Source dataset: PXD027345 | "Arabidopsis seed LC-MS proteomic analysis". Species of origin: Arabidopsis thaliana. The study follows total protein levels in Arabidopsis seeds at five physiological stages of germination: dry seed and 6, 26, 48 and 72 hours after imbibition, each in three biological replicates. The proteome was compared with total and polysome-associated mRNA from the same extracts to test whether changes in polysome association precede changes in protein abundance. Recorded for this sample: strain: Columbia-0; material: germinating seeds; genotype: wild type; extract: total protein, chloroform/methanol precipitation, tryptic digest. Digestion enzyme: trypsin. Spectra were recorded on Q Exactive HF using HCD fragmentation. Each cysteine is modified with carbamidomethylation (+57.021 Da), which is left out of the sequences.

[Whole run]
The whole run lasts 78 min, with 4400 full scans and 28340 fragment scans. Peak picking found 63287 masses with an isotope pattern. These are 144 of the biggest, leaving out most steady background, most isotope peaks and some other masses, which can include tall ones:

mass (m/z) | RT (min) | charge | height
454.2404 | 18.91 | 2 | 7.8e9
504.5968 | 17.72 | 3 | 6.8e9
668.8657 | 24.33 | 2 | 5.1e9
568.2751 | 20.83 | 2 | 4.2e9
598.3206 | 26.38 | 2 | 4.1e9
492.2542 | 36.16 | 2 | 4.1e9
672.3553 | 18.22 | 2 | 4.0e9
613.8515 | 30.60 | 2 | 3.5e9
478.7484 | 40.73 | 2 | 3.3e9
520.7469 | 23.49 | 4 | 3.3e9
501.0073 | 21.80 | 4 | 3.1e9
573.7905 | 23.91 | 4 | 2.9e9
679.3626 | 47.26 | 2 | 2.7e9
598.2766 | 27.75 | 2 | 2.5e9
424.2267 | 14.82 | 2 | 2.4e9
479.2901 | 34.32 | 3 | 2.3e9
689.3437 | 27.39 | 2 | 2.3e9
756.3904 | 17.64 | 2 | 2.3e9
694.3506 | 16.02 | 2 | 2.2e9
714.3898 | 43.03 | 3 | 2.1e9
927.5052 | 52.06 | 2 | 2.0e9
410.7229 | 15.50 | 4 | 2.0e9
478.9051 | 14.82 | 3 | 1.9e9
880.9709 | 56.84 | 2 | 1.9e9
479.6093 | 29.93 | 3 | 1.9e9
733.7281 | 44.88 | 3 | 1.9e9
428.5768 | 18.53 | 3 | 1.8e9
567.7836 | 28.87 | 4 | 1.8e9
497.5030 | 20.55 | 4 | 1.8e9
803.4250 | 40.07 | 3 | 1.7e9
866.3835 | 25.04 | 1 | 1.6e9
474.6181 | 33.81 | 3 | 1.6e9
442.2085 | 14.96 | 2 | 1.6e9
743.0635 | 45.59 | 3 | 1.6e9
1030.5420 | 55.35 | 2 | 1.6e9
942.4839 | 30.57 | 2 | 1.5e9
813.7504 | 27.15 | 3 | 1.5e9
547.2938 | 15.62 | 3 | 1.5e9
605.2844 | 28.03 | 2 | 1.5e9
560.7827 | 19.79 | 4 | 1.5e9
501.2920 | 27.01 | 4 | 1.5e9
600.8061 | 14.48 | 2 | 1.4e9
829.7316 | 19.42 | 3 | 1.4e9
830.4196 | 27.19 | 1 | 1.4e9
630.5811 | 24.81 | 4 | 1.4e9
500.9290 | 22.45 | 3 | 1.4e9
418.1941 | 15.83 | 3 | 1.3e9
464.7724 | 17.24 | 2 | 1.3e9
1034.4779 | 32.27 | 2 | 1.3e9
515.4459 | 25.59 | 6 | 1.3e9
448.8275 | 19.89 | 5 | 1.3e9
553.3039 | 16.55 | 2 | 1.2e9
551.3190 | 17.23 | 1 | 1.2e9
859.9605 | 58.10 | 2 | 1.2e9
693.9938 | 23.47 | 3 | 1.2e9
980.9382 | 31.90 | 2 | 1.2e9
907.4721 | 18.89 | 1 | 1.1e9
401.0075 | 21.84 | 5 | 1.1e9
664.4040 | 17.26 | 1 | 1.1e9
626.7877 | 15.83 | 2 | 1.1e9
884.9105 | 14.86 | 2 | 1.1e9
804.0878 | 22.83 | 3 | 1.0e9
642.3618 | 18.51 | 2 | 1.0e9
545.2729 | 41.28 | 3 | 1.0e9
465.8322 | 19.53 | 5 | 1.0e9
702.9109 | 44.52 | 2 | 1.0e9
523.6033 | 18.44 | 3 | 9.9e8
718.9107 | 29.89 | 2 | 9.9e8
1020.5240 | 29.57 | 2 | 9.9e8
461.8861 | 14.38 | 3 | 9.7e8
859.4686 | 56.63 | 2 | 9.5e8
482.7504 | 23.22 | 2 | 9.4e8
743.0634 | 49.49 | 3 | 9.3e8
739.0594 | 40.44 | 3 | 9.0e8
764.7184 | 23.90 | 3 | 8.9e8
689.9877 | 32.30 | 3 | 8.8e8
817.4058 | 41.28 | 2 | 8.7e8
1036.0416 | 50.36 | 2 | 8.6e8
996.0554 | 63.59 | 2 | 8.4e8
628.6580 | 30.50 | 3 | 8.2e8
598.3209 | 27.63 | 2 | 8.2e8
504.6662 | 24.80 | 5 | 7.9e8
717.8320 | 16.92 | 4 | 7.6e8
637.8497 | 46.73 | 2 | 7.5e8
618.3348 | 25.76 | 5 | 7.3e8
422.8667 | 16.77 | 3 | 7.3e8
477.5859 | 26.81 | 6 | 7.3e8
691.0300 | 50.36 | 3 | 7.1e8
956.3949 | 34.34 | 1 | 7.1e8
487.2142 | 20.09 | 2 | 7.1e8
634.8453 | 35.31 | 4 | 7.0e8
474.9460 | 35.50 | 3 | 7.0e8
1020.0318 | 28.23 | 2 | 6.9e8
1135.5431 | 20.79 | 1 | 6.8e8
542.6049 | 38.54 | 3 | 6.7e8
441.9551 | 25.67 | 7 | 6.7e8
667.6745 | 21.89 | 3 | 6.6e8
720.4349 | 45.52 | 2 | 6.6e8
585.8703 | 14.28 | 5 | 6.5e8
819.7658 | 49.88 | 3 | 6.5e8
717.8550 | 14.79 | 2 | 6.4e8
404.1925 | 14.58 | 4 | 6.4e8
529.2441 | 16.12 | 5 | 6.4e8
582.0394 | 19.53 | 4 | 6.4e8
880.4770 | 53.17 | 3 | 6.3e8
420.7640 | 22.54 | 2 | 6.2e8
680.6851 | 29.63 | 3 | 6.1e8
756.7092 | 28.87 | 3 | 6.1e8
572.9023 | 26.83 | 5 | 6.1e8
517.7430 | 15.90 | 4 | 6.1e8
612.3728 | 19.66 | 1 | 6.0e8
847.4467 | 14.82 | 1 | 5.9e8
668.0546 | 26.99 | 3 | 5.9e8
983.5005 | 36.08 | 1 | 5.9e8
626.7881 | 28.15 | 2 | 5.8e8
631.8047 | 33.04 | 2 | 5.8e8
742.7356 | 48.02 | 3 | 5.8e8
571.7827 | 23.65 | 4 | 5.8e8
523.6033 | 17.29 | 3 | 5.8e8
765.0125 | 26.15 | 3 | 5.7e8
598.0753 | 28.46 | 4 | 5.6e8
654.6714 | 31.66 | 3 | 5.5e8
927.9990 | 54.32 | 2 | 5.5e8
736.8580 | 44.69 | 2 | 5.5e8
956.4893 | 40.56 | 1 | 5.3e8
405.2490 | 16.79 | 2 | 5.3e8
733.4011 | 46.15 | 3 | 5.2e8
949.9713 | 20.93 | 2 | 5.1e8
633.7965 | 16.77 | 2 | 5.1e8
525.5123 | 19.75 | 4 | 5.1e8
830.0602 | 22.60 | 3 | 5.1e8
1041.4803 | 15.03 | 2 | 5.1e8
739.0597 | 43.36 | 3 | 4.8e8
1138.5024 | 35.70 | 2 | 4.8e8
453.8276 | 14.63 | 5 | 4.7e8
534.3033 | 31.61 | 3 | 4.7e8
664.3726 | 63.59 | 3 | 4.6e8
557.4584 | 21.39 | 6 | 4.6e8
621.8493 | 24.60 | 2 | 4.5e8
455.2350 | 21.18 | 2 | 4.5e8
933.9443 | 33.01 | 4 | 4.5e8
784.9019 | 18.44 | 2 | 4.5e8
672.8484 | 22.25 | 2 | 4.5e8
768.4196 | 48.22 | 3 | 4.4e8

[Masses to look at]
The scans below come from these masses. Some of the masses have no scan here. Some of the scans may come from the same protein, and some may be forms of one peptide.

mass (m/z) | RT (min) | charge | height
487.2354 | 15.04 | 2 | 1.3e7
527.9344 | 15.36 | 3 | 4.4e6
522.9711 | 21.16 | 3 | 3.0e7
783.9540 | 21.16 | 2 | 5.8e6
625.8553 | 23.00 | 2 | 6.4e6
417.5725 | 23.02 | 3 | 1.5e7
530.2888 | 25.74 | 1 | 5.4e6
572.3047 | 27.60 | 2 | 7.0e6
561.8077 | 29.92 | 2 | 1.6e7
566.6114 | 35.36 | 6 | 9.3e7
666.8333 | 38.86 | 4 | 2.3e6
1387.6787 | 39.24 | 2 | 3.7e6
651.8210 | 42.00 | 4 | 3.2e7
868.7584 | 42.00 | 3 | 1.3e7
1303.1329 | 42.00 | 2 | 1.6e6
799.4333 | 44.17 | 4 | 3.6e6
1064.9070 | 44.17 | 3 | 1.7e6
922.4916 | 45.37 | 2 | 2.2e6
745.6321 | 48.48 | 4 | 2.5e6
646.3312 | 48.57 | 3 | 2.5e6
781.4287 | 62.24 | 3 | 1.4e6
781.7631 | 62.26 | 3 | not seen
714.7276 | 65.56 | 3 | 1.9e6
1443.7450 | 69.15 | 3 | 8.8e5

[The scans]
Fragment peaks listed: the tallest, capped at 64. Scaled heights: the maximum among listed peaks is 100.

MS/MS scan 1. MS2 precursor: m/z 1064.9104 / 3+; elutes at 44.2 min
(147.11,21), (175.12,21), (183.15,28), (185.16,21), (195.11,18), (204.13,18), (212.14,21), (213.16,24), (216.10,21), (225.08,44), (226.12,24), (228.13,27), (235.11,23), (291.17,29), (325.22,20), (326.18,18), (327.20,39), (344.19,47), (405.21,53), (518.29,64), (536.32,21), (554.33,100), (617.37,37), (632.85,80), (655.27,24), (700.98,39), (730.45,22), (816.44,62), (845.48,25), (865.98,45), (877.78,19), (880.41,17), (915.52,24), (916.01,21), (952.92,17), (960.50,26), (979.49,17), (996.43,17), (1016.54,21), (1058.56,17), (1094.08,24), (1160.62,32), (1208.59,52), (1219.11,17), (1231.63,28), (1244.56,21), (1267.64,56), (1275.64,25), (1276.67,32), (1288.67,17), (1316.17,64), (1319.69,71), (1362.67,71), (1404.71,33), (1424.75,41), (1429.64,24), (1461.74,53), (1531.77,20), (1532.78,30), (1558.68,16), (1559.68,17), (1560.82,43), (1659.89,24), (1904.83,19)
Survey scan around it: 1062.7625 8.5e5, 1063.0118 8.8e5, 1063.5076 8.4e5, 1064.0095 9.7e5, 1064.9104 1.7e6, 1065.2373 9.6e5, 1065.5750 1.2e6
Peak assignments:
| m/z | ion |
|---|---|
| 147.11 | y1 |
| 185.16 | internal IV-CO |
| 204.13 | y2 |
| 213.16 | internal IV |
| 216.10 | internal SQ |
| 226.12 | internal QP |
| 228.13 | internal LN |
| 291.17 | y3 |
| 325.22 | internal PVK |
| 326.18 | b3-H2O |
| 327.20 | internal VLN |
| 344.19 | b3 |
| 405.21 | y4 |
| 518.29 | y5 |
| 536.32 | b5-H2O |
| 554.33 | b5 |
| 617.37 | y6 |
| 655.27 | internal PAENNE |
| 730.45 | y7 |
| 816.44 | b15++ |
| 845.48 | y8 |
| 865.98 | b16++ |
| 915.52 | b17++ |
| 960.50 | y9 |
| 1016.54 | b19++ |
| 1058.56 | precursor-H2O+++ |
| 1160.62 | y11 |
| 1208.59 | b11 |
| 1231.63 | b23++ |
| 1275.64 | y12 |
| 1319.69 | y25++ |
| 1362.67 | y13 |
| 1404.71 | b13 |
| 1424.75 | y27++ |
| 1461.74 | y14 |
| 1560.82 | y15 |
| 1659.89 | y16 |
Call: KSQPIPAENNEPVKVVVSDSLDDIVLNSGK isolated at M+1
Confidence in the match: almost certain, 99%
Close rivals: -
Protein: Protein disulfide isomerase-like 1-1 (PDIL1-1, Q9XI01)

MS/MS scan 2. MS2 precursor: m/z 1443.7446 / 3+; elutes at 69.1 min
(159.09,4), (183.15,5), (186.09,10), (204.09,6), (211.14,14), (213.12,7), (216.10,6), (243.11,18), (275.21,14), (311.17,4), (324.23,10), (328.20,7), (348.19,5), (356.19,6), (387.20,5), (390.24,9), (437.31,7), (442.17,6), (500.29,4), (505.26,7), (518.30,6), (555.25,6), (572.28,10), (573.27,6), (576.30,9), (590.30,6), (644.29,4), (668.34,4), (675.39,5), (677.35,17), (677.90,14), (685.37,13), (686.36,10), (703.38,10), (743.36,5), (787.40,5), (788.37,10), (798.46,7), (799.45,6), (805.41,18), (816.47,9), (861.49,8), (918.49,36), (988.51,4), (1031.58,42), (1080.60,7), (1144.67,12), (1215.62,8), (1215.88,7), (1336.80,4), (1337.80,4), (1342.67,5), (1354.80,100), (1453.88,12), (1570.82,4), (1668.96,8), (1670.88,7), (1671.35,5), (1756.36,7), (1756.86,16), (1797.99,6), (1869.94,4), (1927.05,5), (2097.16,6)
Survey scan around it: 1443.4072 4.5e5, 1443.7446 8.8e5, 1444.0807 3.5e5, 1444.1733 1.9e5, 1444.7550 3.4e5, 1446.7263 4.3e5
Peak assignments:
| m/z | ion |
|---|---|
| 183.15 | internal PL-CO |
| 186.09 | b2 |
| 211.14 | internal PL |
| 216.10 | internal SQ |
| 243.11 | b3 |
| 275.21 | y2 |
| 324.23 | internal PLI |
| 328.20 | a4 |
| 348.19 | internal LSF |
| 356.19 | b4 |
| 390.24 | y3 |
| 437.31 | internal PLII |
| 505.26 | y4 |
| 572.28 | b6-H2O |
| 573.27 | b6-NH3 |
| 576.30 | y5 |
| 590.30 | b6 |
| 675.39 | a7 |
| 677.35 | y6 |
| 677.90 | y12++ |
| 685.37 | b7-H2O |
| 686.36 | b7-NH3 |
| 703.38 | b7 |
| 787.40 | y7-H2O |
| 798.46 | b8-H2O |
| 805.41 | y7 |
| 816.47 | b8 |
| 918.49 | y8 |
| 988.51 | b10 |
| 1031.58 | y9 |
| 1144.67 | y10 |
| 1336.80 | y12-H2O |
| 1337.80 | y12-H2O M+1 |
| 1354.80 | y12 |
| 1453.88 | y13 |
| 1668.96 | y15 |
| 1756.86 | y32++ |
| 1797.99 | y16 |
| 1869.94 | y34++ |
| 1927.05 | y17 |
| 2097.16 | y19 |
Call: GQGLSFLLGDAEN(deam)SQGAFQYFGLEESQVPLIIIQTADDKK isolated at M+1
Confidence in the match: about even, 60%
Close rivals: GQGLSFLLGDAENSQ(deam)GAFQYFGLEESQVPLIIIQTADDKK isolated at M+1, less likely, 10%; GQGLSFLLGDAENSQGAFQYFGLEESQVPLIIIQTADDKK isolated at M+2, less likely, 10%; GQGLSFLLGDAENSQGAFQ(deam)YFGLEESQVPLIIIQTADDKK isolated at M+1, less likely, 5%
Protein: Protein disulfide isomerase-like 1-1 (PDIL1-1, Q9XI01)

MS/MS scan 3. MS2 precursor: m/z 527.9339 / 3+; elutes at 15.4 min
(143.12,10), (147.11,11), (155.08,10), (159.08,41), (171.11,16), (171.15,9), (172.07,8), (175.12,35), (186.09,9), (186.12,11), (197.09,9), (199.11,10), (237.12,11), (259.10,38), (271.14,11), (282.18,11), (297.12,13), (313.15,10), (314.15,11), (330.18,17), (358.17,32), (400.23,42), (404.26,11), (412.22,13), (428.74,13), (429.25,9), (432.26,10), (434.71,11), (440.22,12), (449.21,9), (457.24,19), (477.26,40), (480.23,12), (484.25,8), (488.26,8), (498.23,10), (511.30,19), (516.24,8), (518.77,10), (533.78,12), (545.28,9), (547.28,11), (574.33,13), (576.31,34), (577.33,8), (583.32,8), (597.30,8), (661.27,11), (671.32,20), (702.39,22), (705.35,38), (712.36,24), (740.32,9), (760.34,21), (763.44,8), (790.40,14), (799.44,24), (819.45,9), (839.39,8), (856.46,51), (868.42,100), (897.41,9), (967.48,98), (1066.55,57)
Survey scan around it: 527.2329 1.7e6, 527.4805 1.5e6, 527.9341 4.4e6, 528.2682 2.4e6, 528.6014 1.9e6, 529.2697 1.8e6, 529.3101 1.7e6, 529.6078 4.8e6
Peak assignments:
| m/z | ion |
|---|---|
| 147.11 | y1 |
| 159.08 | b2 |
| 259.10 | internal SGN |
| 271.14 | internal GNV |
| 358.17 | internal SGNV |
| 404.26 | y3 |
| 434.71 | y7++ |
| 449.21 | internal VYEG |
| 484.25 | y8++ |
| 498.23 | b6-H2O |
| 516.24 | b6 |
| 533.78 | y9++ |
| 576.31 | y5 |
| 583.32 | y10++ |
| 597.30 | b7-H2O |
| 705.35 | y6 |
| 712.36 | y13++ |
| 868.42 | y7 |
| 967.48 | y8 |
| 1066.55 | y9 |
Call: SASGNVVVYEGDRTK
Confidence in the match: almost certain, 99%
Close rivals: -
Protein: Protein disulfide isomerase-like 1-1 (PDIL1-1, Q9XI01) (or a close relative)

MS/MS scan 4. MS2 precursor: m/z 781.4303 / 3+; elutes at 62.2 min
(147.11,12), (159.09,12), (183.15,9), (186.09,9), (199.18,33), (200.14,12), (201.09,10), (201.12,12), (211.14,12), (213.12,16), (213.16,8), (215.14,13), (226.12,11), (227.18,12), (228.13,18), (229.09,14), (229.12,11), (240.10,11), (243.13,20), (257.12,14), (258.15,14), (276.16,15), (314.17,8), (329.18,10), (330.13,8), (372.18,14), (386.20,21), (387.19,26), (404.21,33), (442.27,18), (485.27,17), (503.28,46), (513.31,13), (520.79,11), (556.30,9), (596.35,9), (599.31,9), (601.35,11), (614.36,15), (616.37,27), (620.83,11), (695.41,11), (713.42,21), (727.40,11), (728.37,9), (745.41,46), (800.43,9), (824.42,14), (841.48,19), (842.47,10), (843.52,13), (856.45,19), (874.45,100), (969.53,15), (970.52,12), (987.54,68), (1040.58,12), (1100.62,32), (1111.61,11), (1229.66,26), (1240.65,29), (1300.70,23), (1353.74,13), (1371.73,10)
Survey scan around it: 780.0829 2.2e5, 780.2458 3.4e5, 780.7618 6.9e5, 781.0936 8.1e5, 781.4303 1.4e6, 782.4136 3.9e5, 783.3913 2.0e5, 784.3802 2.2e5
Peak assignments:
| m/z | ion |
|---|---|
| 147.11 | y1 |
| 199.18 | internal LI-CO |
| 200.14 | b2 |
| 201.09 | internal AE |
| 201.12 | internal TV |
| 213.12 | b4-NH3++ |
| 213.16 | internal LV |
| 215.14 | internal EI-CO |
| 227.18 | internal LI |
| 228.13 | internal VQ |
| 243.13 | internal EI |
| 257.12 | internal QQ |
| 258.15 | y2-H2O |
| 276.16 | y2 |
| 314.17 | internal EIA |
| 329.18 | b3 |
| 372.18 | internal IEE |
| 386.20 | y3-H2O |
| 387.19 | y3-NH3 |
| 404.21 | y3 |
| 442.27 | b4 |
| 503.28 | y4 |
| 513.31 | b5 |
| 520.79 | b10++ |
| 556.30 | b11++ |
| 596.35 | b6-H2O |
| 614.36 | b6 |
| 616.37 | y5 |
| 620.83 | b12++ |
| 695.41 | b7-H2O |
| 713.42 | b7 |
| 727.40 | y6-H2O |
| 745.41 | y6 |
| 841.48 | b8 |
| 856.45 | y7-H2O |
| 874.45 | y7 |
| 969.53 | b9 |
| 987.54 | y8 |
| 1040.58 | b10 |
| 1100.62 | y9 |
| 1111.61 | b11 |
| 1229.66 | y10 |
| 1240.65 | b12 |
| 1300.70 | y11 |
| 1353.74 | b13 |
| 1371.73 | y12 |
Call: AKEIATVQQAAELIEELVQEK isolated at M+2
Confidence in the match: highly likely, 90%
Close rivals: -

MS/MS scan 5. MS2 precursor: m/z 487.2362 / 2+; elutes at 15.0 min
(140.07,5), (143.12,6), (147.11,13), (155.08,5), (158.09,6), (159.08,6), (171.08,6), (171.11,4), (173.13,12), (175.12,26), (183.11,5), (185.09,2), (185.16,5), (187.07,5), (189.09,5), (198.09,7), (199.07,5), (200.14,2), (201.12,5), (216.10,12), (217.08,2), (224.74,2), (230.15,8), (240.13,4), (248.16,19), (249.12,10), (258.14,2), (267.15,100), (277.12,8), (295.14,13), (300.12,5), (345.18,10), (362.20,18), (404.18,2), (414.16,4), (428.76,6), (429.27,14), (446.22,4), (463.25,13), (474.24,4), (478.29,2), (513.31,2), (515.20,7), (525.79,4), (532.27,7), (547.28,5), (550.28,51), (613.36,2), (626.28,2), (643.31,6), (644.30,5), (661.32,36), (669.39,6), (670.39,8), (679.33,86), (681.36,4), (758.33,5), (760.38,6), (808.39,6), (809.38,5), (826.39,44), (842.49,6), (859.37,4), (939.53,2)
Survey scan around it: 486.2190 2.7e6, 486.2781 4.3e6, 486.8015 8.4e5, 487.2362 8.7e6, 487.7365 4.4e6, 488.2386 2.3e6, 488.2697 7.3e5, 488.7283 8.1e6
Peak assignments:
| m/z | ion |
|---|---|
| 147.11 | y1 |
| 171.08 | internal ST-H2O |
| 189.09 | internal ST |
| 198.09 | internal TN-H2O |
| 199.07 | internal ES-H2O |
| 216.10 | internal TN |
| 217.08 | internal ES |
| 230.15 | y2-H2O |
| 248.16 | y2 |
| 249.12 | internal FE-CO |
| 267.15 | a2 |
| 277.12 | internal FE |
| 295.14 | b2 |
| 345.18 | y3-NH3 |
| 362.20 | y3 |
| 404.18 | internal STNT |
| 446.22 | y4-NH3 |
| 463.25 | y4 |
| 532.27 | y5-H2O |
| 550.28 | y5 |
| 661.32 | y6-H2O |
| 679.33 | y6 |
| 826.39 | y7 |
Call: FFESTNTK
Confidence in the match: almost certain, 99%
Close rivals: -
Protein: Protein disulfide isomerase-like 1-1 (PDIL1-1, Q9XI01)

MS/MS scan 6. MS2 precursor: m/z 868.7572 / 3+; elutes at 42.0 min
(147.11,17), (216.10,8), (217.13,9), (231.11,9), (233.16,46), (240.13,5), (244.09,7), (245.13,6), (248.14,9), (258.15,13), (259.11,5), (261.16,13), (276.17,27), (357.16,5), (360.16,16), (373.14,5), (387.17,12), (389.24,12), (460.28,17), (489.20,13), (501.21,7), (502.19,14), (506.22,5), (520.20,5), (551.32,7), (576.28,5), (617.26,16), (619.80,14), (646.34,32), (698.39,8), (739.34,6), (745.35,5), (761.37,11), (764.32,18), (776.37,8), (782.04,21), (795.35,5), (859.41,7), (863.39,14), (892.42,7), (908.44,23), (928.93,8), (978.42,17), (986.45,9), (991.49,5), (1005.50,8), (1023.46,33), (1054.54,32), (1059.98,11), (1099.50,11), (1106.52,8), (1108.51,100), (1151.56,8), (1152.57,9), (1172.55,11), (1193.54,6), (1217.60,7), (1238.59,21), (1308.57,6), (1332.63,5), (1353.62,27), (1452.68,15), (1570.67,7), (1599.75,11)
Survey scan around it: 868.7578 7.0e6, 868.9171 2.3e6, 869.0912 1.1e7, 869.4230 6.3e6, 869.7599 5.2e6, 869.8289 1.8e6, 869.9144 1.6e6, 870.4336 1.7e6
Peak assignments:
| m/z | ion |
|---|---|
| 147.11 | y1 |
| 217.13 | internal PF-CO |
| 233.16 | a2 |
| 245.13 | internal PF |
| 258.15 | y2-H2O |
| 261.16 | b2 |
| 360.16 | internal PFD |
| 373.14 | internal DEQ |
| 389.24 | y3 |
| 460.28 | y4 |
| 489.20 | internal PFDE |
| 506.22 | internal KDFD |
| 520.20 | internal FDEQ |
| 576.28 | y10++ |
| 617.26 | internal PFDEQ |
| 619.80 | y11++ |
| 646.34 | y6 |
| 739.34 | y19+++ |
| 761.37 | y7 |
| 764.32 | internal PFDEQF |
| 782.04 | y20+++ |
| 908.44 | y8 |
| 928.93 | y16++ |
| 986.45 | y17++ |
| 1005.50 | b8 |
| 1023.46 | y9 |
| 1059.98 | y18++ |
| 1099.50 | b19-H2O++ |
| 1108.51 | b19++ |
| 1151.56 | y10 |
| 1152.57 | b9 |
| 1172.55 | y20++ |
| 1238.59 | y11 |
| 1353.62 | y12 |
| 1452.68 | y13 |
| 1599.75 | y14 |
Call: LFKPFDEQFVDSKDFDGEALEK
Confidence in the match: almost certain, 99%
Close rivals: -
Protein: Protein disulfide isomerase-like 1-1 (PDIL1-1, Q9XI01)
Probably co-isolated: QFQDYPCVFYQIK [z=2] - y4 551.32, y5 698.39, y8 1054.54, y9 1217.60, y10 1332.63

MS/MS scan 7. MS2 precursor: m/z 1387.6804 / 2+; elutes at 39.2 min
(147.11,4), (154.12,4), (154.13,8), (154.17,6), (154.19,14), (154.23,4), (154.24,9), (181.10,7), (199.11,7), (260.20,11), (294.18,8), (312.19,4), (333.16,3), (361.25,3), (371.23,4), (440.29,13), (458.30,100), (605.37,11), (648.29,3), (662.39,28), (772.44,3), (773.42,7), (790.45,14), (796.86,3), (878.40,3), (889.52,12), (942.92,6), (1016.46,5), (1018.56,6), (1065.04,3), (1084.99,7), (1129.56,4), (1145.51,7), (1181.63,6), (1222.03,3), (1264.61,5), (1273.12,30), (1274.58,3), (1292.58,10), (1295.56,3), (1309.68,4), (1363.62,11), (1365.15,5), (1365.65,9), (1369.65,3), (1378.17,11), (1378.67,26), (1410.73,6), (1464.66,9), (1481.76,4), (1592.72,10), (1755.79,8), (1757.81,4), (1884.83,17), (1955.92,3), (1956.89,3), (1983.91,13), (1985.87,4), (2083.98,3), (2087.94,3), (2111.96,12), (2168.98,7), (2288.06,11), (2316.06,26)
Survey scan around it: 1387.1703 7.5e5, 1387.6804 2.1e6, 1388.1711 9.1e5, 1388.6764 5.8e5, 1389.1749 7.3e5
Peak assignments:
| m/z | ion |
|---|---|
| 147.11 | y1 |
| 181.10 | internal PT-H2O |
| 199.11 | internal PT |
| 260.20 | y2 |
| 294.18 | internal PTI-H2O |
| 312.19 | internal PTI |
| 333.16 | internal QGF |
| 361.25 | y3 |
| 440.29 | y4-H2O |
| 458.30 | y4 |
| 605.37 | y5 |
| 662.39 | y6 |
| 772.44 | y7-H2O |
| 773.42 | y7-NH3 |
| 790.45 | y7 |
| 796.86 | b14++ |
| 878.40 | b15++ |
| 889.52 | y8 |
| 942.92 | b16++ |
| 1016.46 | b9 |
| 1018.56 | y9 |
| 1065.04 | y18++ |
| 1084.99 | b19++ |
| 1129.56 | y19++ |
| 1145.51 | b10 |
| 1181.63 | y10 |
| 1264.61 | y22-NH3++ |
| 1273.12 | y22++ |
| 1274.58 | b11-H2O |
| 1292.58 | b11 |
| 1309.68 | y11 |
| 1363.62 | b12 |
| 1378.17 | precursor-H2O++ |
| 1378.67 | precursor-H2O++ M+1 |
| 1410.73 | y12 |
| 1464.66 | b13 |
| 1481.76 | y13 |
| 1592.72 | b14 |
| 1755.79 | b15 |
| 1884.83 | b16 |
| 1983.91 | b17 |
| 2111.96 | b18 |
| 2168.98 | b19 |
| 2288.06 | a20 |
| 2316.06 | b20 |
Call: IDASEETNREFATQYEVQGFPTIK isolated at M+1
Confidence in the match: almost certain, 99%
Close rivals: -
Protein: Protein disulfide isomerase-like 1-1 (PDIL1-1, Q9XI01)

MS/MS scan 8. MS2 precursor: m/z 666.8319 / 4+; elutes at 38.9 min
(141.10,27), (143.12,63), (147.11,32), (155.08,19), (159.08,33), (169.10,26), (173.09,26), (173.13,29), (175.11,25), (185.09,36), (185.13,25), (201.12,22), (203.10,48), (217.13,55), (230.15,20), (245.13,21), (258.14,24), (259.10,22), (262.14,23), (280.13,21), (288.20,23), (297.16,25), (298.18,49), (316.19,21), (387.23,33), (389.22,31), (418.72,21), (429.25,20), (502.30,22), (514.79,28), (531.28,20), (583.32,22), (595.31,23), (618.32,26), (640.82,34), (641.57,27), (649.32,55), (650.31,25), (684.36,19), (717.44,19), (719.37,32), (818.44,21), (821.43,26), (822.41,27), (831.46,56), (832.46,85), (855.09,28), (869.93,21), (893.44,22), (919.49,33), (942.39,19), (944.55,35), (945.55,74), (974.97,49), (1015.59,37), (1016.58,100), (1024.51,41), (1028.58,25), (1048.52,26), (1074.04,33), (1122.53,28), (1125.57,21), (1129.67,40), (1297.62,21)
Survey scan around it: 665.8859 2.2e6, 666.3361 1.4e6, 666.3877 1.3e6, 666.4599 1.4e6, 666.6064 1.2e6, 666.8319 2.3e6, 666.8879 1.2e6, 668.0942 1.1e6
Peak assignments:
| m/z | ion |
|---|---|
| 147.11 | y1 |
| 159.08 | b2 |
| 262.14 | y2 |
| 595.31 | y5 |
| 650.31 | y16+++ |
| 893.44 | y15++ |
| 974.97 | y16++ |
| 1024.51 | y17++ |
| 1074.04 | y18++ |
Call: SASGNVVVYEGDRTKEDFISFVDK isolated at M+2
Confidence in the match: more likely than not, 70%
Close rivals: SASGN(deam)VVVYEGDRTKEDFISFVDK isolated at M+1, less likely, 20%
Protein: Protein disulfide isomerase-like 1-1 (PDIL1-1, Q9XI01)

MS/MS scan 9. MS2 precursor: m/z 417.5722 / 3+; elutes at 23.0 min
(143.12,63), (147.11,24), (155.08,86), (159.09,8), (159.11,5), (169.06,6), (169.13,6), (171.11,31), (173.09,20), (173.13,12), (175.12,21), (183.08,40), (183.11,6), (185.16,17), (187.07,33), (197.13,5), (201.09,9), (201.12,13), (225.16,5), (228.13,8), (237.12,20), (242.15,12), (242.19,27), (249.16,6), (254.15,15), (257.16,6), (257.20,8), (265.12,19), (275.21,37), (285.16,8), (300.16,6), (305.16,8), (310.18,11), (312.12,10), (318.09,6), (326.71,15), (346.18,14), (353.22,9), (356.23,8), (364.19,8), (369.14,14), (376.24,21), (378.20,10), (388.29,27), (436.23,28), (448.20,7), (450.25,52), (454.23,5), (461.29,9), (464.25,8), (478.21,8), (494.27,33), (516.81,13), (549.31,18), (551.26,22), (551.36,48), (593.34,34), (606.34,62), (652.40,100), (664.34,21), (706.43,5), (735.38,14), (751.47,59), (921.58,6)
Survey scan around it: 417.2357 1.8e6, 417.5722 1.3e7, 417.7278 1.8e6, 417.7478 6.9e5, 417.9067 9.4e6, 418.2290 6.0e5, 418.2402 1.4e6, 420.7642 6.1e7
Peak assignments:
| m/z | ion |
|---|---|
| 147.11 | y1 |
| 173.09 | a2 |
| 183.08 | b2-H2O |
| 201.09 | b2 |
| 257.20 | y2-H2O |
| 275.21 | y2 |
| 300.16 | internal EGI |
| 312.12 | b3-H2O |
| 326.71 | y5++ |
| 346.18 | internal VTY-H2O |
| 364.19 | internal VTY |
| 369.14 | b4-H2O |
| 376.24 | y6++ |
| 378.20 | internal TYL |
| 388.29 | y3 |
| 461.29 | y8++ |
| 516.81 | y9-H2O++ |
| 551.36 | y4 |
| 652.40 | y5 |
| 751.47 | y6 |
| 921.58 | y8 |
Call: EAEGIVTYLKK
Confidence in the match: almost certain, 99%
Close rivals: -
Protein: Protein disulfide isomerase-like 1-1 (PDIL1-1, Q9XI01) (or a close relative)
Probably co-isolated: GAIVAFTR [z=2] - y1 175.12, b3 242.15, y4 494.27, y5 593.34, y6 706.43

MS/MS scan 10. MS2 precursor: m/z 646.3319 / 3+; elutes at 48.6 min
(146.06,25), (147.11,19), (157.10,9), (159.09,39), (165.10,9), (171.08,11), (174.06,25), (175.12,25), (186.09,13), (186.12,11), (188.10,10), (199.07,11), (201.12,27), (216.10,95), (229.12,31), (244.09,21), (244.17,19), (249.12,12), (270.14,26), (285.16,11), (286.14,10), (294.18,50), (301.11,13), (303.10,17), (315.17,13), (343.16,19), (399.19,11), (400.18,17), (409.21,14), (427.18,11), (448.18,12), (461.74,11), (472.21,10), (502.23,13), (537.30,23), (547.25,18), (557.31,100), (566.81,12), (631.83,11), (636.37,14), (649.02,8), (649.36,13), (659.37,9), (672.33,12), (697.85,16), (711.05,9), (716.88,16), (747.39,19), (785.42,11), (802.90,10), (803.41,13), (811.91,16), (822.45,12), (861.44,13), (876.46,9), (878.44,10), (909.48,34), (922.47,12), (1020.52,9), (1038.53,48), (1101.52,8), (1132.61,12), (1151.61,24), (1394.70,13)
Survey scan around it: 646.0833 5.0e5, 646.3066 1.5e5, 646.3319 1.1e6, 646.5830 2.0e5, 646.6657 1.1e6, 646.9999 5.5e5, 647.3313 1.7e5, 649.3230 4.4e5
Peak assignments:
| m/z | ion |
|---|---|
| 147.11 | y1 |
| 159.09 | W immonium |
| 188.10 | a2 |
| 199.07 | b2-NH3 |
| 201.12 | internal VE-CO |
| 216.10 | b2 |
| 229.12 | internal VE |
| 294.18 | y2 |
| 315.17 | b3 |
| 343.16 | internal NVE |
| 409.21 | y3 |
| 427.18 | b4-NH3 |
| 472.21 | internal EVDQ |
| 537.30 | y4 |
| 631.83 | y10-NH3++ |
| 636.37 | y5 |
| 697.85 | y11++ |
| 747.39 | y12++ |
| 802.90 | y13-H2O++ |
| 803.41 | y13-H2O++ M+1 |
| 811.91 | y13++ |
| 822.45 | y6 |
| 861.44 | y14++ |
| 909.48 | y7 |
| 1020.52 | y8-H2O |
| 1038.53 | y8 |
| 1151.61 | y9 |
| 1394.70 | y11 |
Call: TNVEVDQIESWVKDFK
Confidence in the match: almost certain, 99%
Close rivals: -
Protein: Protein disulfide isomerase-like 1-1 (PDIL1-1, Q9XI01)

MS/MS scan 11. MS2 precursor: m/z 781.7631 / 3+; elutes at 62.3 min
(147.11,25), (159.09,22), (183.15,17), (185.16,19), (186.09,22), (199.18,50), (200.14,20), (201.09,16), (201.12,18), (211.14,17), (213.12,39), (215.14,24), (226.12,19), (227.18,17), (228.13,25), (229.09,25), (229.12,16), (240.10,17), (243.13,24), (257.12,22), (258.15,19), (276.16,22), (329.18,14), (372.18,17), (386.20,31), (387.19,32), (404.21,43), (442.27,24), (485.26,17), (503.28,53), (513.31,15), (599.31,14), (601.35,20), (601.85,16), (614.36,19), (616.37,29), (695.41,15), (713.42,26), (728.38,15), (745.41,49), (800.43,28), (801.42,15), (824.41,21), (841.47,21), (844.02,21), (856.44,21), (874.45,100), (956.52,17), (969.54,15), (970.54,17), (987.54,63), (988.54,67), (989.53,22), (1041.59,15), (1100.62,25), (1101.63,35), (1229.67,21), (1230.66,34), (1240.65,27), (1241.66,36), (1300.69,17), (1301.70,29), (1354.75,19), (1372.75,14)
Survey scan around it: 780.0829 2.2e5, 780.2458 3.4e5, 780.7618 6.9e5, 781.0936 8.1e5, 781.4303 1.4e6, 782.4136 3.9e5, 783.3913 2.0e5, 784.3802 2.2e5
Peak assignments:
| m/z | ion |
|---|---|
| 147.11 | y1 |
| 199.18 | internal LI-CO |
| 200.14 | b2 |
| 201.09 | internal AE |
| 201.12 | internal TV |
| 213.12 | b4-NH3++ |
| 215.14 | internal EI-CO |
| 227.18 | internal LI |
| 228.13 | internal VQ |
| 243.13 | internal EI |
| 257.12 | internal QQ |
| 258.15 | y2-H2O |
| 276.16 | y2 |
| 329.18 | b3 |
| 372.18 | internal IEE |
| 386.20 | y3-H2O |
| 387.19 | y3-NH3 |
| 404.21 | y3 |
| 442.27 | b4 |
| 485.26 | internal ELIE |
| 503.28 | y4 |
| 513.31 | b5 |
| 614.36 | b6 |
| 616.37 | y5 |
| 695.41 | b7-H2O |
| 713.42 | b7 |
| 728.38 | y6-NH3 |
| 745.41 | y6 |
| 841.47 | b8 |
| 856.44 | y7-H2O |
| 874.45 | y7 |
| 969.54 | b9 |
| 970.54 | b9 M+1 |
| 987.54 | y8 |
| 988.54 | y8 M+1 |
| 1100.62 | y9 |
| 1101.63 | y9 M+1 |
| 1229.67 | y10 |
| 1240.65 | b12 |
| 1241.66 | b12 M+1 |
| 1300.69 | y11 |
| 1301.70 | y11 M+1 |
Call: AKEIATVQQAAELIEELVQEK isolated at M+3
Confidence in the match: highly likely, 90%
Close rivals: -

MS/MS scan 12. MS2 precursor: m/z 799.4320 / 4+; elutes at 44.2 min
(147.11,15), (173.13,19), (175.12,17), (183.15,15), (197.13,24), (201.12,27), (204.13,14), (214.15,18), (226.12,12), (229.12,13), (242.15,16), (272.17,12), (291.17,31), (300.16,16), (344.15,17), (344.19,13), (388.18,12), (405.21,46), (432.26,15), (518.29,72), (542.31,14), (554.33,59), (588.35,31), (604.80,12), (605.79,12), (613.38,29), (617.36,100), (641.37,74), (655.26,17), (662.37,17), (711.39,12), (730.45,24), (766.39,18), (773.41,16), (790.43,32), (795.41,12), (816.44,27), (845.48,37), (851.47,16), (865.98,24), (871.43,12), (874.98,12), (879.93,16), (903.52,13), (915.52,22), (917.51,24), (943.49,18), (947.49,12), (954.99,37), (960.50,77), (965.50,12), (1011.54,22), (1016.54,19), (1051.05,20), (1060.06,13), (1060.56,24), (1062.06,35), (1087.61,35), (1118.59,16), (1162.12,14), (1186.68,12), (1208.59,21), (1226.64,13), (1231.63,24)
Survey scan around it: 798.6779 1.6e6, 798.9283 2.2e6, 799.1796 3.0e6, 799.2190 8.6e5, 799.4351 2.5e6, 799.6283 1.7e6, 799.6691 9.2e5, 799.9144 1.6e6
Peak assignments:
| m/z | ion |
|---|---|
| 147.11 | y1 |
| 173.13 | internal SL-CO |
| 197.13 | internal PV |
| 201.12 | internal SL |
| 204.13 | y2 |
| 226.12 | internal QP |
| 229.12 | internal LD |
| 291.17 | y3 |
| 344.15 | internal LDD |
| 344.19 | b3 |
| 388.18 | y4-NH3 |
| 405.21 | y4 |
| 518.29 | y5 |
| 554.33 | b5 |
| 604.80 | b11++ |
| 617.36 | y6 |
| 730.45 | y7 |
| 816.44 | b15++ |
| 845.48 | y8 |
| 851.47 | b8 |
| 865.98 | b16++ |
| 915.52 | b17++ |
| 960.50 | y9 |
| 965.50 | b9 |
| 1016.54 | b19++ |
| 1051.05 | b20-H2O++ |
| 1060.06 | b20++ |
| 1060.56 | b20++ M+1 |
| 1162.12 | y22-H2O++ |
| 1208.59 | b11 |
| 1226.64 | y23-H2O++ |
| 1231.63 | b23++ |
Call: KSQPIPAENNEPVKVVVSDSLDDIVLNSGK isolated at M+3
Confidence in the match: almost certain, 99%
Close rivals: -
Protein: Protein disulfide isomerase-like 1-1 (PDIL1-1, Q9XI01)

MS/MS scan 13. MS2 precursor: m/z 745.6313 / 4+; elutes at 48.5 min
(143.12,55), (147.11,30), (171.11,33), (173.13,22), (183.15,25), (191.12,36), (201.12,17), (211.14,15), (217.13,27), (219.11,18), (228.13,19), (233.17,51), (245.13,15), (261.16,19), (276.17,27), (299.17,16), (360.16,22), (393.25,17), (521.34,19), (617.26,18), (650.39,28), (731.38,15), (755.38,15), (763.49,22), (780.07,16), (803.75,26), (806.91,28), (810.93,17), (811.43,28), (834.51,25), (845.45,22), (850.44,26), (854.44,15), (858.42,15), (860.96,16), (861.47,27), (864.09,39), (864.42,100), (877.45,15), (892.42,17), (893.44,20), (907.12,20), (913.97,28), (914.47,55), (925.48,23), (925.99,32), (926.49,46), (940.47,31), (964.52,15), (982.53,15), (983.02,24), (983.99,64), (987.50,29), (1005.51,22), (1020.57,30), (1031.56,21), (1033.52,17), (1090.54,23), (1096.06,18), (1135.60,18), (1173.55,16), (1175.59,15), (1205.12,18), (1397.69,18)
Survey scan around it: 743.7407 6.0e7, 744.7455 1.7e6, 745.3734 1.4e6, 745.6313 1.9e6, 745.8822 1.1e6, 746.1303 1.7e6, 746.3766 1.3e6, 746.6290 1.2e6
Peak assignments:
| m/z | ion |
|---|---|
| 147.11 | y1 |
| 233.17 | a2 |
| 261.16 | b2 |
| 360.16 | internal PFD |
| 393.25 | y3 |
| 521.34 | y4 |
| 617.26 | internal PFDEQ |
| 650.39 | y5 |
| 731.38 | b6-NH3 |
| 806.91 | y14++ |
| 834.51 | y7 |
| 864.09 | y22+++ |
| 864.42 | y15++ |
| 877.45 | b7 |
| 913.97 | y16++ |
| 914.47 | y16++ M+1 |
| 987.50 | y17++ |
| 1005.51 | b8 |
| 1020.57 | y9 |
| 1135.60 | y10 |
| 1397.69 | y12 |
Call: LFKPFDEQFVDSKDFDGEALEKFVK isolated at M+1
Confidence in the match: almost certain, 99%
Close rivals: -
Protein: Protein disulfide isomerase-like 1-1 (PDIL1-1, Q9XI01)

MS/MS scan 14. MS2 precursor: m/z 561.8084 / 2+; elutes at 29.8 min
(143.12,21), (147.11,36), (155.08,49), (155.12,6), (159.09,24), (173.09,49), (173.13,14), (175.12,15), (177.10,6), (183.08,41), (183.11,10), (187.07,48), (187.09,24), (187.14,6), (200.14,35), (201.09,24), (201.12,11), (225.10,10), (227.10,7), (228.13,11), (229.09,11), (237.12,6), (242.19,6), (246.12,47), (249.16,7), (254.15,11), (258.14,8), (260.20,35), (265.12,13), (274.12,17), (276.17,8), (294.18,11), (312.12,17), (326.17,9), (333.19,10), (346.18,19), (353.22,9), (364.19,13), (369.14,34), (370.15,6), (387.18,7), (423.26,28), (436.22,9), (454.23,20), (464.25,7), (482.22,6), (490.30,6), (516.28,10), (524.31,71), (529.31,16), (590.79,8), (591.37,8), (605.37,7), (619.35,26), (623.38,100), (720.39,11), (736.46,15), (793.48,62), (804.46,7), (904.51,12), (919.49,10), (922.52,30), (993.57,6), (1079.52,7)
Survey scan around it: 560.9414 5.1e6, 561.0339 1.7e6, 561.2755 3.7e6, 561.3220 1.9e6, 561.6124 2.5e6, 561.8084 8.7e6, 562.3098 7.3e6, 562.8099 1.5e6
Against scan 9, this peptide measures about 128.09 Da lighter. The peaks in common include scan 9's b2 and y1. Shifted by that mass: scan 9's y3 to 260.20 (y2 here), y4 to 423.26 (y3 here), y5 to 524.31 (y4 here), y6 to 623.38 (y5 here), y8 to 793.48 (y7 here).
Peak assignments:
| m/z | ion |
|---|---|
| 147.11 | y1 |
| 173.09 | a2 |
| 173.13 | internal VT-CO |
| 183.08 | b2-H2O |
| 183.11 | internal VT-H2O |
| 187.07 | internal EG |
| 201.09 | b2 |
| 201.12 | internal VT |
| 237.12 | internal TY-CO |
| 242.19 | y2-H2O |
| 260.20 | y2 |
| 265.12 | internal TY |
| 312.12 | b3-H2O |
| 346.18 | internal VTY-H2O |
| 364.19 | internal VTY |
| 369.14 | b4-H2O |
| 423.26 | y3 |
| 482.22 | b5-H2O |
| 524.31 | y4 |
| 605.37 | y5-H2O |
| 623.38 | y5 |
| 736.46 | y6 |
| 793.48 | y7 |
| 904.51 | y8-H2O |
| 922.52 | y8 |
| 993.57 | y9 |
Call: EAEGIVTYLK
Confidence in the match: almost certain, 99%
Close rivals: -
Protein: Protein disulfide isomerase-like 1-1 (PDIL1-1, Q9XI01) (or a close relative)
Probably co-isolated: SWNITCDGKPEVFK [z=3] - b2 274.12, y2 294.18, y5 619.35, y7 804.46, y8 919.49, y9 1079.52

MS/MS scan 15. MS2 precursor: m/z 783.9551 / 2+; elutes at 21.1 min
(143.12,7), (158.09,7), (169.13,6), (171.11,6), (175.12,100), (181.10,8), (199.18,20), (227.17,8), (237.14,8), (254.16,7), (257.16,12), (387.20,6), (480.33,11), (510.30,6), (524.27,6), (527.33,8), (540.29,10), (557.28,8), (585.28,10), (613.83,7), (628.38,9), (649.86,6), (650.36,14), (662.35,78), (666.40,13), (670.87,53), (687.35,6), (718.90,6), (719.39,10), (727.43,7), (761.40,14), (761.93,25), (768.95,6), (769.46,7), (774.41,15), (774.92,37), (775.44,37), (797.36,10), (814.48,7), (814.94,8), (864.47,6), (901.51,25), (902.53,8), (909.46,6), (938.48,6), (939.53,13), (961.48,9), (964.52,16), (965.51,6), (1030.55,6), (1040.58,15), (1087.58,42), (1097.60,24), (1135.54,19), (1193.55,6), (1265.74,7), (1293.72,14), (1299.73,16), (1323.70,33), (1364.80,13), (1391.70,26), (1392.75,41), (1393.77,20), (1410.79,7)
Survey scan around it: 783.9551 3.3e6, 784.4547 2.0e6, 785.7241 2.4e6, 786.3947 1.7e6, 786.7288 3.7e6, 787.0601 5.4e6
Peak assignments:
| m/z | ion |
|---|---|
| 158.09 | y1-NH3 |
| 175.12 | y1 |
| 199.18 | a2 |
| 227.17 | b2 |
| 254.16 | internal PR |
| 257.16 | y2-NH3 |
| 480.33 | b4 |
| 510.30 | y5-NH3 |
| 527.33 | y5 |
| 540.29 | b11-H2O++ |
| 613.83 | y12-NH3++ |
| 628.38 | y6 |
| 662.35 | y13-NH3++ |
| 666.40 | b6 |
| 670.87 | y13++ |
| 718.90 | y14-NH3++ |
| 775.44 | precursor-NH3++ |
| 814.48 | y8 |
| 901.51 | y9 |
| 939.53 | b9 |
| 1030.55 | y10 |
| 1040.58 | b10 |
| 1087.58 | y11 |
| 1097.60 | b11 |
| 1293.72 | b13 |
| 1323.70 | y13-NH3 |
Call: LLPRGESSVTGPVVR
Confidence in the match: almost certain, 99%
Close rivals: -
Protein: Protein disulfide isomerase-like 1-1 (PDIL1-1, Q9XI01)

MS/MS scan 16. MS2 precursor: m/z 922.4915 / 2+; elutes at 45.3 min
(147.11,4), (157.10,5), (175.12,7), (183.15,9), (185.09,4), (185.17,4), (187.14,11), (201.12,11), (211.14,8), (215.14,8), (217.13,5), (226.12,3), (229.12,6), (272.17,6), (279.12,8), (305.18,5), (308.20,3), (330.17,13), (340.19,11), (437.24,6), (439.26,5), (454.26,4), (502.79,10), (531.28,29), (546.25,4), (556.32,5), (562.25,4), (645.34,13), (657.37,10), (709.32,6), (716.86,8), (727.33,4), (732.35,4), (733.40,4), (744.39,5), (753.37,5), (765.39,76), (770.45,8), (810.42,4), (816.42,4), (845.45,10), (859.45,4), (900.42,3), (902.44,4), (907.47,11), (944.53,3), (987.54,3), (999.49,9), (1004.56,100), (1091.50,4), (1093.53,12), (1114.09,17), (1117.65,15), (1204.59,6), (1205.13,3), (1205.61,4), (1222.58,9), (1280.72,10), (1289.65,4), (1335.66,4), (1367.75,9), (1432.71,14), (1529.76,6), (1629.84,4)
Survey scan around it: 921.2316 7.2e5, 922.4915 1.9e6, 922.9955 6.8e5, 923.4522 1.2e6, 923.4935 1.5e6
Peak assignments:
| m/z | ion |
|---|---|
| 175.12 | y1 |
| 187.14 | a2 |
| 215.14 | b2 |
| 272.17 | y2 |
| 330.17 | b3 |
| 454.26 | y8++ |
| 502.79 | y9++ |
| 546.25 | b5-H2O |
| 556.32 | y5 |
| 657.37 | y6 |
| 709.32 | b6-H2O |
| 727.33 | b6 |
| 770.45 | y7 |
| 987.54 | y9-NH3 |
| 1004.56 | y9 |
| 1117.65 | y10 |
| 1280.72 | y11 |
| 1367.75 | y12 |
| 1629.84 | y14 |
Call: TLDFSYLPHLTGNIPR
Confidence in the match: almost certain, 99%
Close rivals: -
Protein: Leucine-rich repeat protein FLOR 1 (FLR1, Q9LH52)

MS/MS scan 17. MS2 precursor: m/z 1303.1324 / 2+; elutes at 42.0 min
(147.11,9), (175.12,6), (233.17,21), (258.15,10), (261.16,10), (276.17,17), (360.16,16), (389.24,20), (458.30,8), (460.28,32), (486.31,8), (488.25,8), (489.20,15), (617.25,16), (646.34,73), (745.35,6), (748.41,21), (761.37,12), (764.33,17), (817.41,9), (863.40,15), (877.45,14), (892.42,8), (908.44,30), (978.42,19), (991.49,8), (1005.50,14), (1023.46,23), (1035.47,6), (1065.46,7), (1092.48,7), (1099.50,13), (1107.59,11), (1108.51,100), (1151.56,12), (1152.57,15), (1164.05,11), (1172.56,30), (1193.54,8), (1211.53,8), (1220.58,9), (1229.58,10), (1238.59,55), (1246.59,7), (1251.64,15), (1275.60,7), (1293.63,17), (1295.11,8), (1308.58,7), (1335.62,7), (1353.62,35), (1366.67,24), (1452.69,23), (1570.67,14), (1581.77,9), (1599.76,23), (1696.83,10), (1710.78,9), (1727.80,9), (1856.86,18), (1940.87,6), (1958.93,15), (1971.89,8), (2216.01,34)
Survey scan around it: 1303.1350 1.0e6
Peak assignments:
| m/z | ion |
|---|---|
| 147.11 | y1 |
| 233.17 | a2 |
| 258.15 | y2-H2O |
| 261.16 | b2 |
| 276.17 | internal FK |
| 360.16 | internal PFD |
| 389.24 | y3 |
| 460.28 | y4 |
| 486.31 | b4 |
| 488.25 | internal KPFD |
| 489.20 | internal PFDE |
| 617.25 | internal PFDEQ |
| 646.34 | y6 |
| 748.41 | b6 |
| 761.37 | y7 |
| 764.33 | internal PFDEQF |
| 877.45 | b7 |
| 908.44 | y8 |
| 1005.50 | b8 |
| 1023.46 | y9 |
| 1099.50 | b19-H2O++ |
| 1108.51 | b19++ |
| 1151.56 | y10 |
| 1152.57 | b9 |
| 1164.05 | y20-NH3++ |
| 1172.56 | y20++ |
| 1220.58 | y11-H2O |
| 1229.58 | b21++ |
| 1238.59 | y11 |
| 1251.64 | b10 |
| 1293.63 | precursor-H2O++ |
| 1335.62 | y12-H2O |
| 1353.62 | y12 |
| 1366.67 | b11 |
| 1452.69 | y13 |
| 1599.76 | y14 |
| 1696.83 | b14 |
| 1710.78 | y15-NH3 |
| 1727.80 | y15 |
| 1856.86 | y16 |
| 1958.93 | b16 |
| 1971.89 | y17 |
| 2216.01 | b19 |
Call: LFKPFDEQFVDSKDFDGEALEK isolated at M+1
Confidence in the match: almost certain, 99%
Close rivals: -
Protein: Protein disulfide isomerase-like 1-1 (PDIL1-1, Q9XI01)

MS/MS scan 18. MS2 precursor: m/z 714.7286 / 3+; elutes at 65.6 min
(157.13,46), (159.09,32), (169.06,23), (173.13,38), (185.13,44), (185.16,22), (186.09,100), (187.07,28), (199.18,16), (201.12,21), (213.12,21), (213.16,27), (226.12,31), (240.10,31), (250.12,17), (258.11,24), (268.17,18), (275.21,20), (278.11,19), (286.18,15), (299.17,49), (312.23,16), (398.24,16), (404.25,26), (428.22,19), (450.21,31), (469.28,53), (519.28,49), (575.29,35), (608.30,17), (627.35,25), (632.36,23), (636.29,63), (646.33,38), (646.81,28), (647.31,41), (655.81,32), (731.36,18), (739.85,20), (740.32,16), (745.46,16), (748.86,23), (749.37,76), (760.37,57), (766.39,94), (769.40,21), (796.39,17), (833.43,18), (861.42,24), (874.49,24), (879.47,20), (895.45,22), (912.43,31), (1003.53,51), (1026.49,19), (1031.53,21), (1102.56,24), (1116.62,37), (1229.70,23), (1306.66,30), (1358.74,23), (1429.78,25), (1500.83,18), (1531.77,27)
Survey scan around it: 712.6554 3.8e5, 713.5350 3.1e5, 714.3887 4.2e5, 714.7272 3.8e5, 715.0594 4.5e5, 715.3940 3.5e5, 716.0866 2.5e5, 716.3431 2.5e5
Peak assignments:
| m/z | ion |
|---|---|
| 157.13 | a2 |
| 185.13 | b2 |
| 268.17 | b3-H2O |
| 275.21 | y2 |
| 286.18 | b3 |
| 404.25 | y3 |
| 519.28 | y4 |
| 632.36 | y5 |
| 874.49 | y7 |
| 879.47 | y15++ |
| 895.45 | b9-H2O |
| 1003.53 | y8 |
| 1116.62 | y9 |
| 1229.70 | y10 |
| 1358.74 | y11 |
| 1429.78 | y12 |
| 1500.83 | y13 |
Call: IATVEQAAELIEELIN(deam)EKK
Confidence in the match: almost certain, 99%
Close rivals: -
Protein: Acyl carrier protein 1, chloroplastic (ACP1, P11829)

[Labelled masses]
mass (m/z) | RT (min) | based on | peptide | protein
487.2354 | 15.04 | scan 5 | FFESTNTK | PDIL1-1
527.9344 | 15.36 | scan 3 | SASGNVVVYEGDRTK | PDIL1-1 (or a close relative)
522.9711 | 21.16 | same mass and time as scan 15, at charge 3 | LLPRGESSVTGPVVR | PDIL1-1
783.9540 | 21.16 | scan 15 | LLPRGESSVTGPVVR | PDIL1-1
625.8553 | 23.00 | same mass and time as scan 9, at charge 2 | EAEGIVTYLKK | PDIL1-1 (or a close relative)
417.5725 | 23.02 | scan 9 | EAEGIVTYLKK | PDIL1-1 (or a close relative)
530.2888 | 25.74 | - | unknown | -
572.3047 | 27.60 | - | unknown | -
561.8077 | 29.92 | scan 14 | EAEGIVTYLK | PDIL1-1 (or a close relative)
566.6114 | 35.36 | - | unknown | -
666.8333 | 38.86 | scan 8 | SASGNVVVYEGDRTKEDFISFVDK isolated at M+2 (uncertain) | PDIL1-1
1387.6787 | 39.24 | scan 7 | IDASEETNREFATQYEVQGFPTIK isolated at M+1 | PDIL1-1
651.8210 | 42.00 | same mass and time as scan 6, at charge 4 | LFKPFDEQFVDSKDFDGEALEK | PDIL1-1
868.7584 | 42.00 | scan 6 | LFKPFDEQFVDSKDFDGEALEK | PDIL1-1
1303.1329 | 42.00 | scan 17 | LFKPFDEQFVDSKDFDGEALEK isolated at M+1 | PDIL1-1
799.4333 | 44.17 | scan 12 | KSQPIPAENNEPVKVVVSDSLDDIVLNSGK isolated at M+3 | PDIL1-1
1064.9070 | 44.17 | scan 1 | KSQPIPAENNEPVKVVVSDSLDDIVLNSGK isolated at M+1 | PDIL1-1
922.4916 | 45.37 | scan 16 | TLDFSYLPHLTGNIPR | FLR1
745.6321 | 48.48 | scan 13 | LFKPFDEQFVDSKDFDGEALEKFVK isolated at M+1 | PDIL1-1
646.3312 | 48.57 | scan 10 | TNVEVDQIESWVKDFK | PDIL1-1
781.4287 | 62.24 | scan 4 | AKEIATVQQAAELIEELVQEK isolated at M+2 | -
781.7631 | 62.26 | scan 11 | AKEIATVQQAAELIEELVQEK isolated at M+3 | -
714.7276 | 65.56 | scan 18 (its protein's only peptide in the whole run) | IATVEQAAELIEELIN(deam)EKK | ACP1 (rests on one peptide)
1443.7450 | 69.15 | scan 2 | GQGLSFLLGDAEN(deam)SQGAFQYFGLEESQVPLIIIQTADDKK isolated at M+1 (uncertain) | PDIL1-1

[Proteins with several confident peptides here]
- Scans 1, 2, 3, 5, 6, 7, 8, 9, 10, 12, 13, 14, 15 and 17: 12 peptides of Protein disulfide isomerase-like 1-1 (PDIL1-1, Q9XI01). These scans cover residues 88-111, 128-138, 200-239, 262-269, 297-336, 340-355, 364-393 and 456-479 of its 501 residues. 3 of the peptides could also come from a close relative.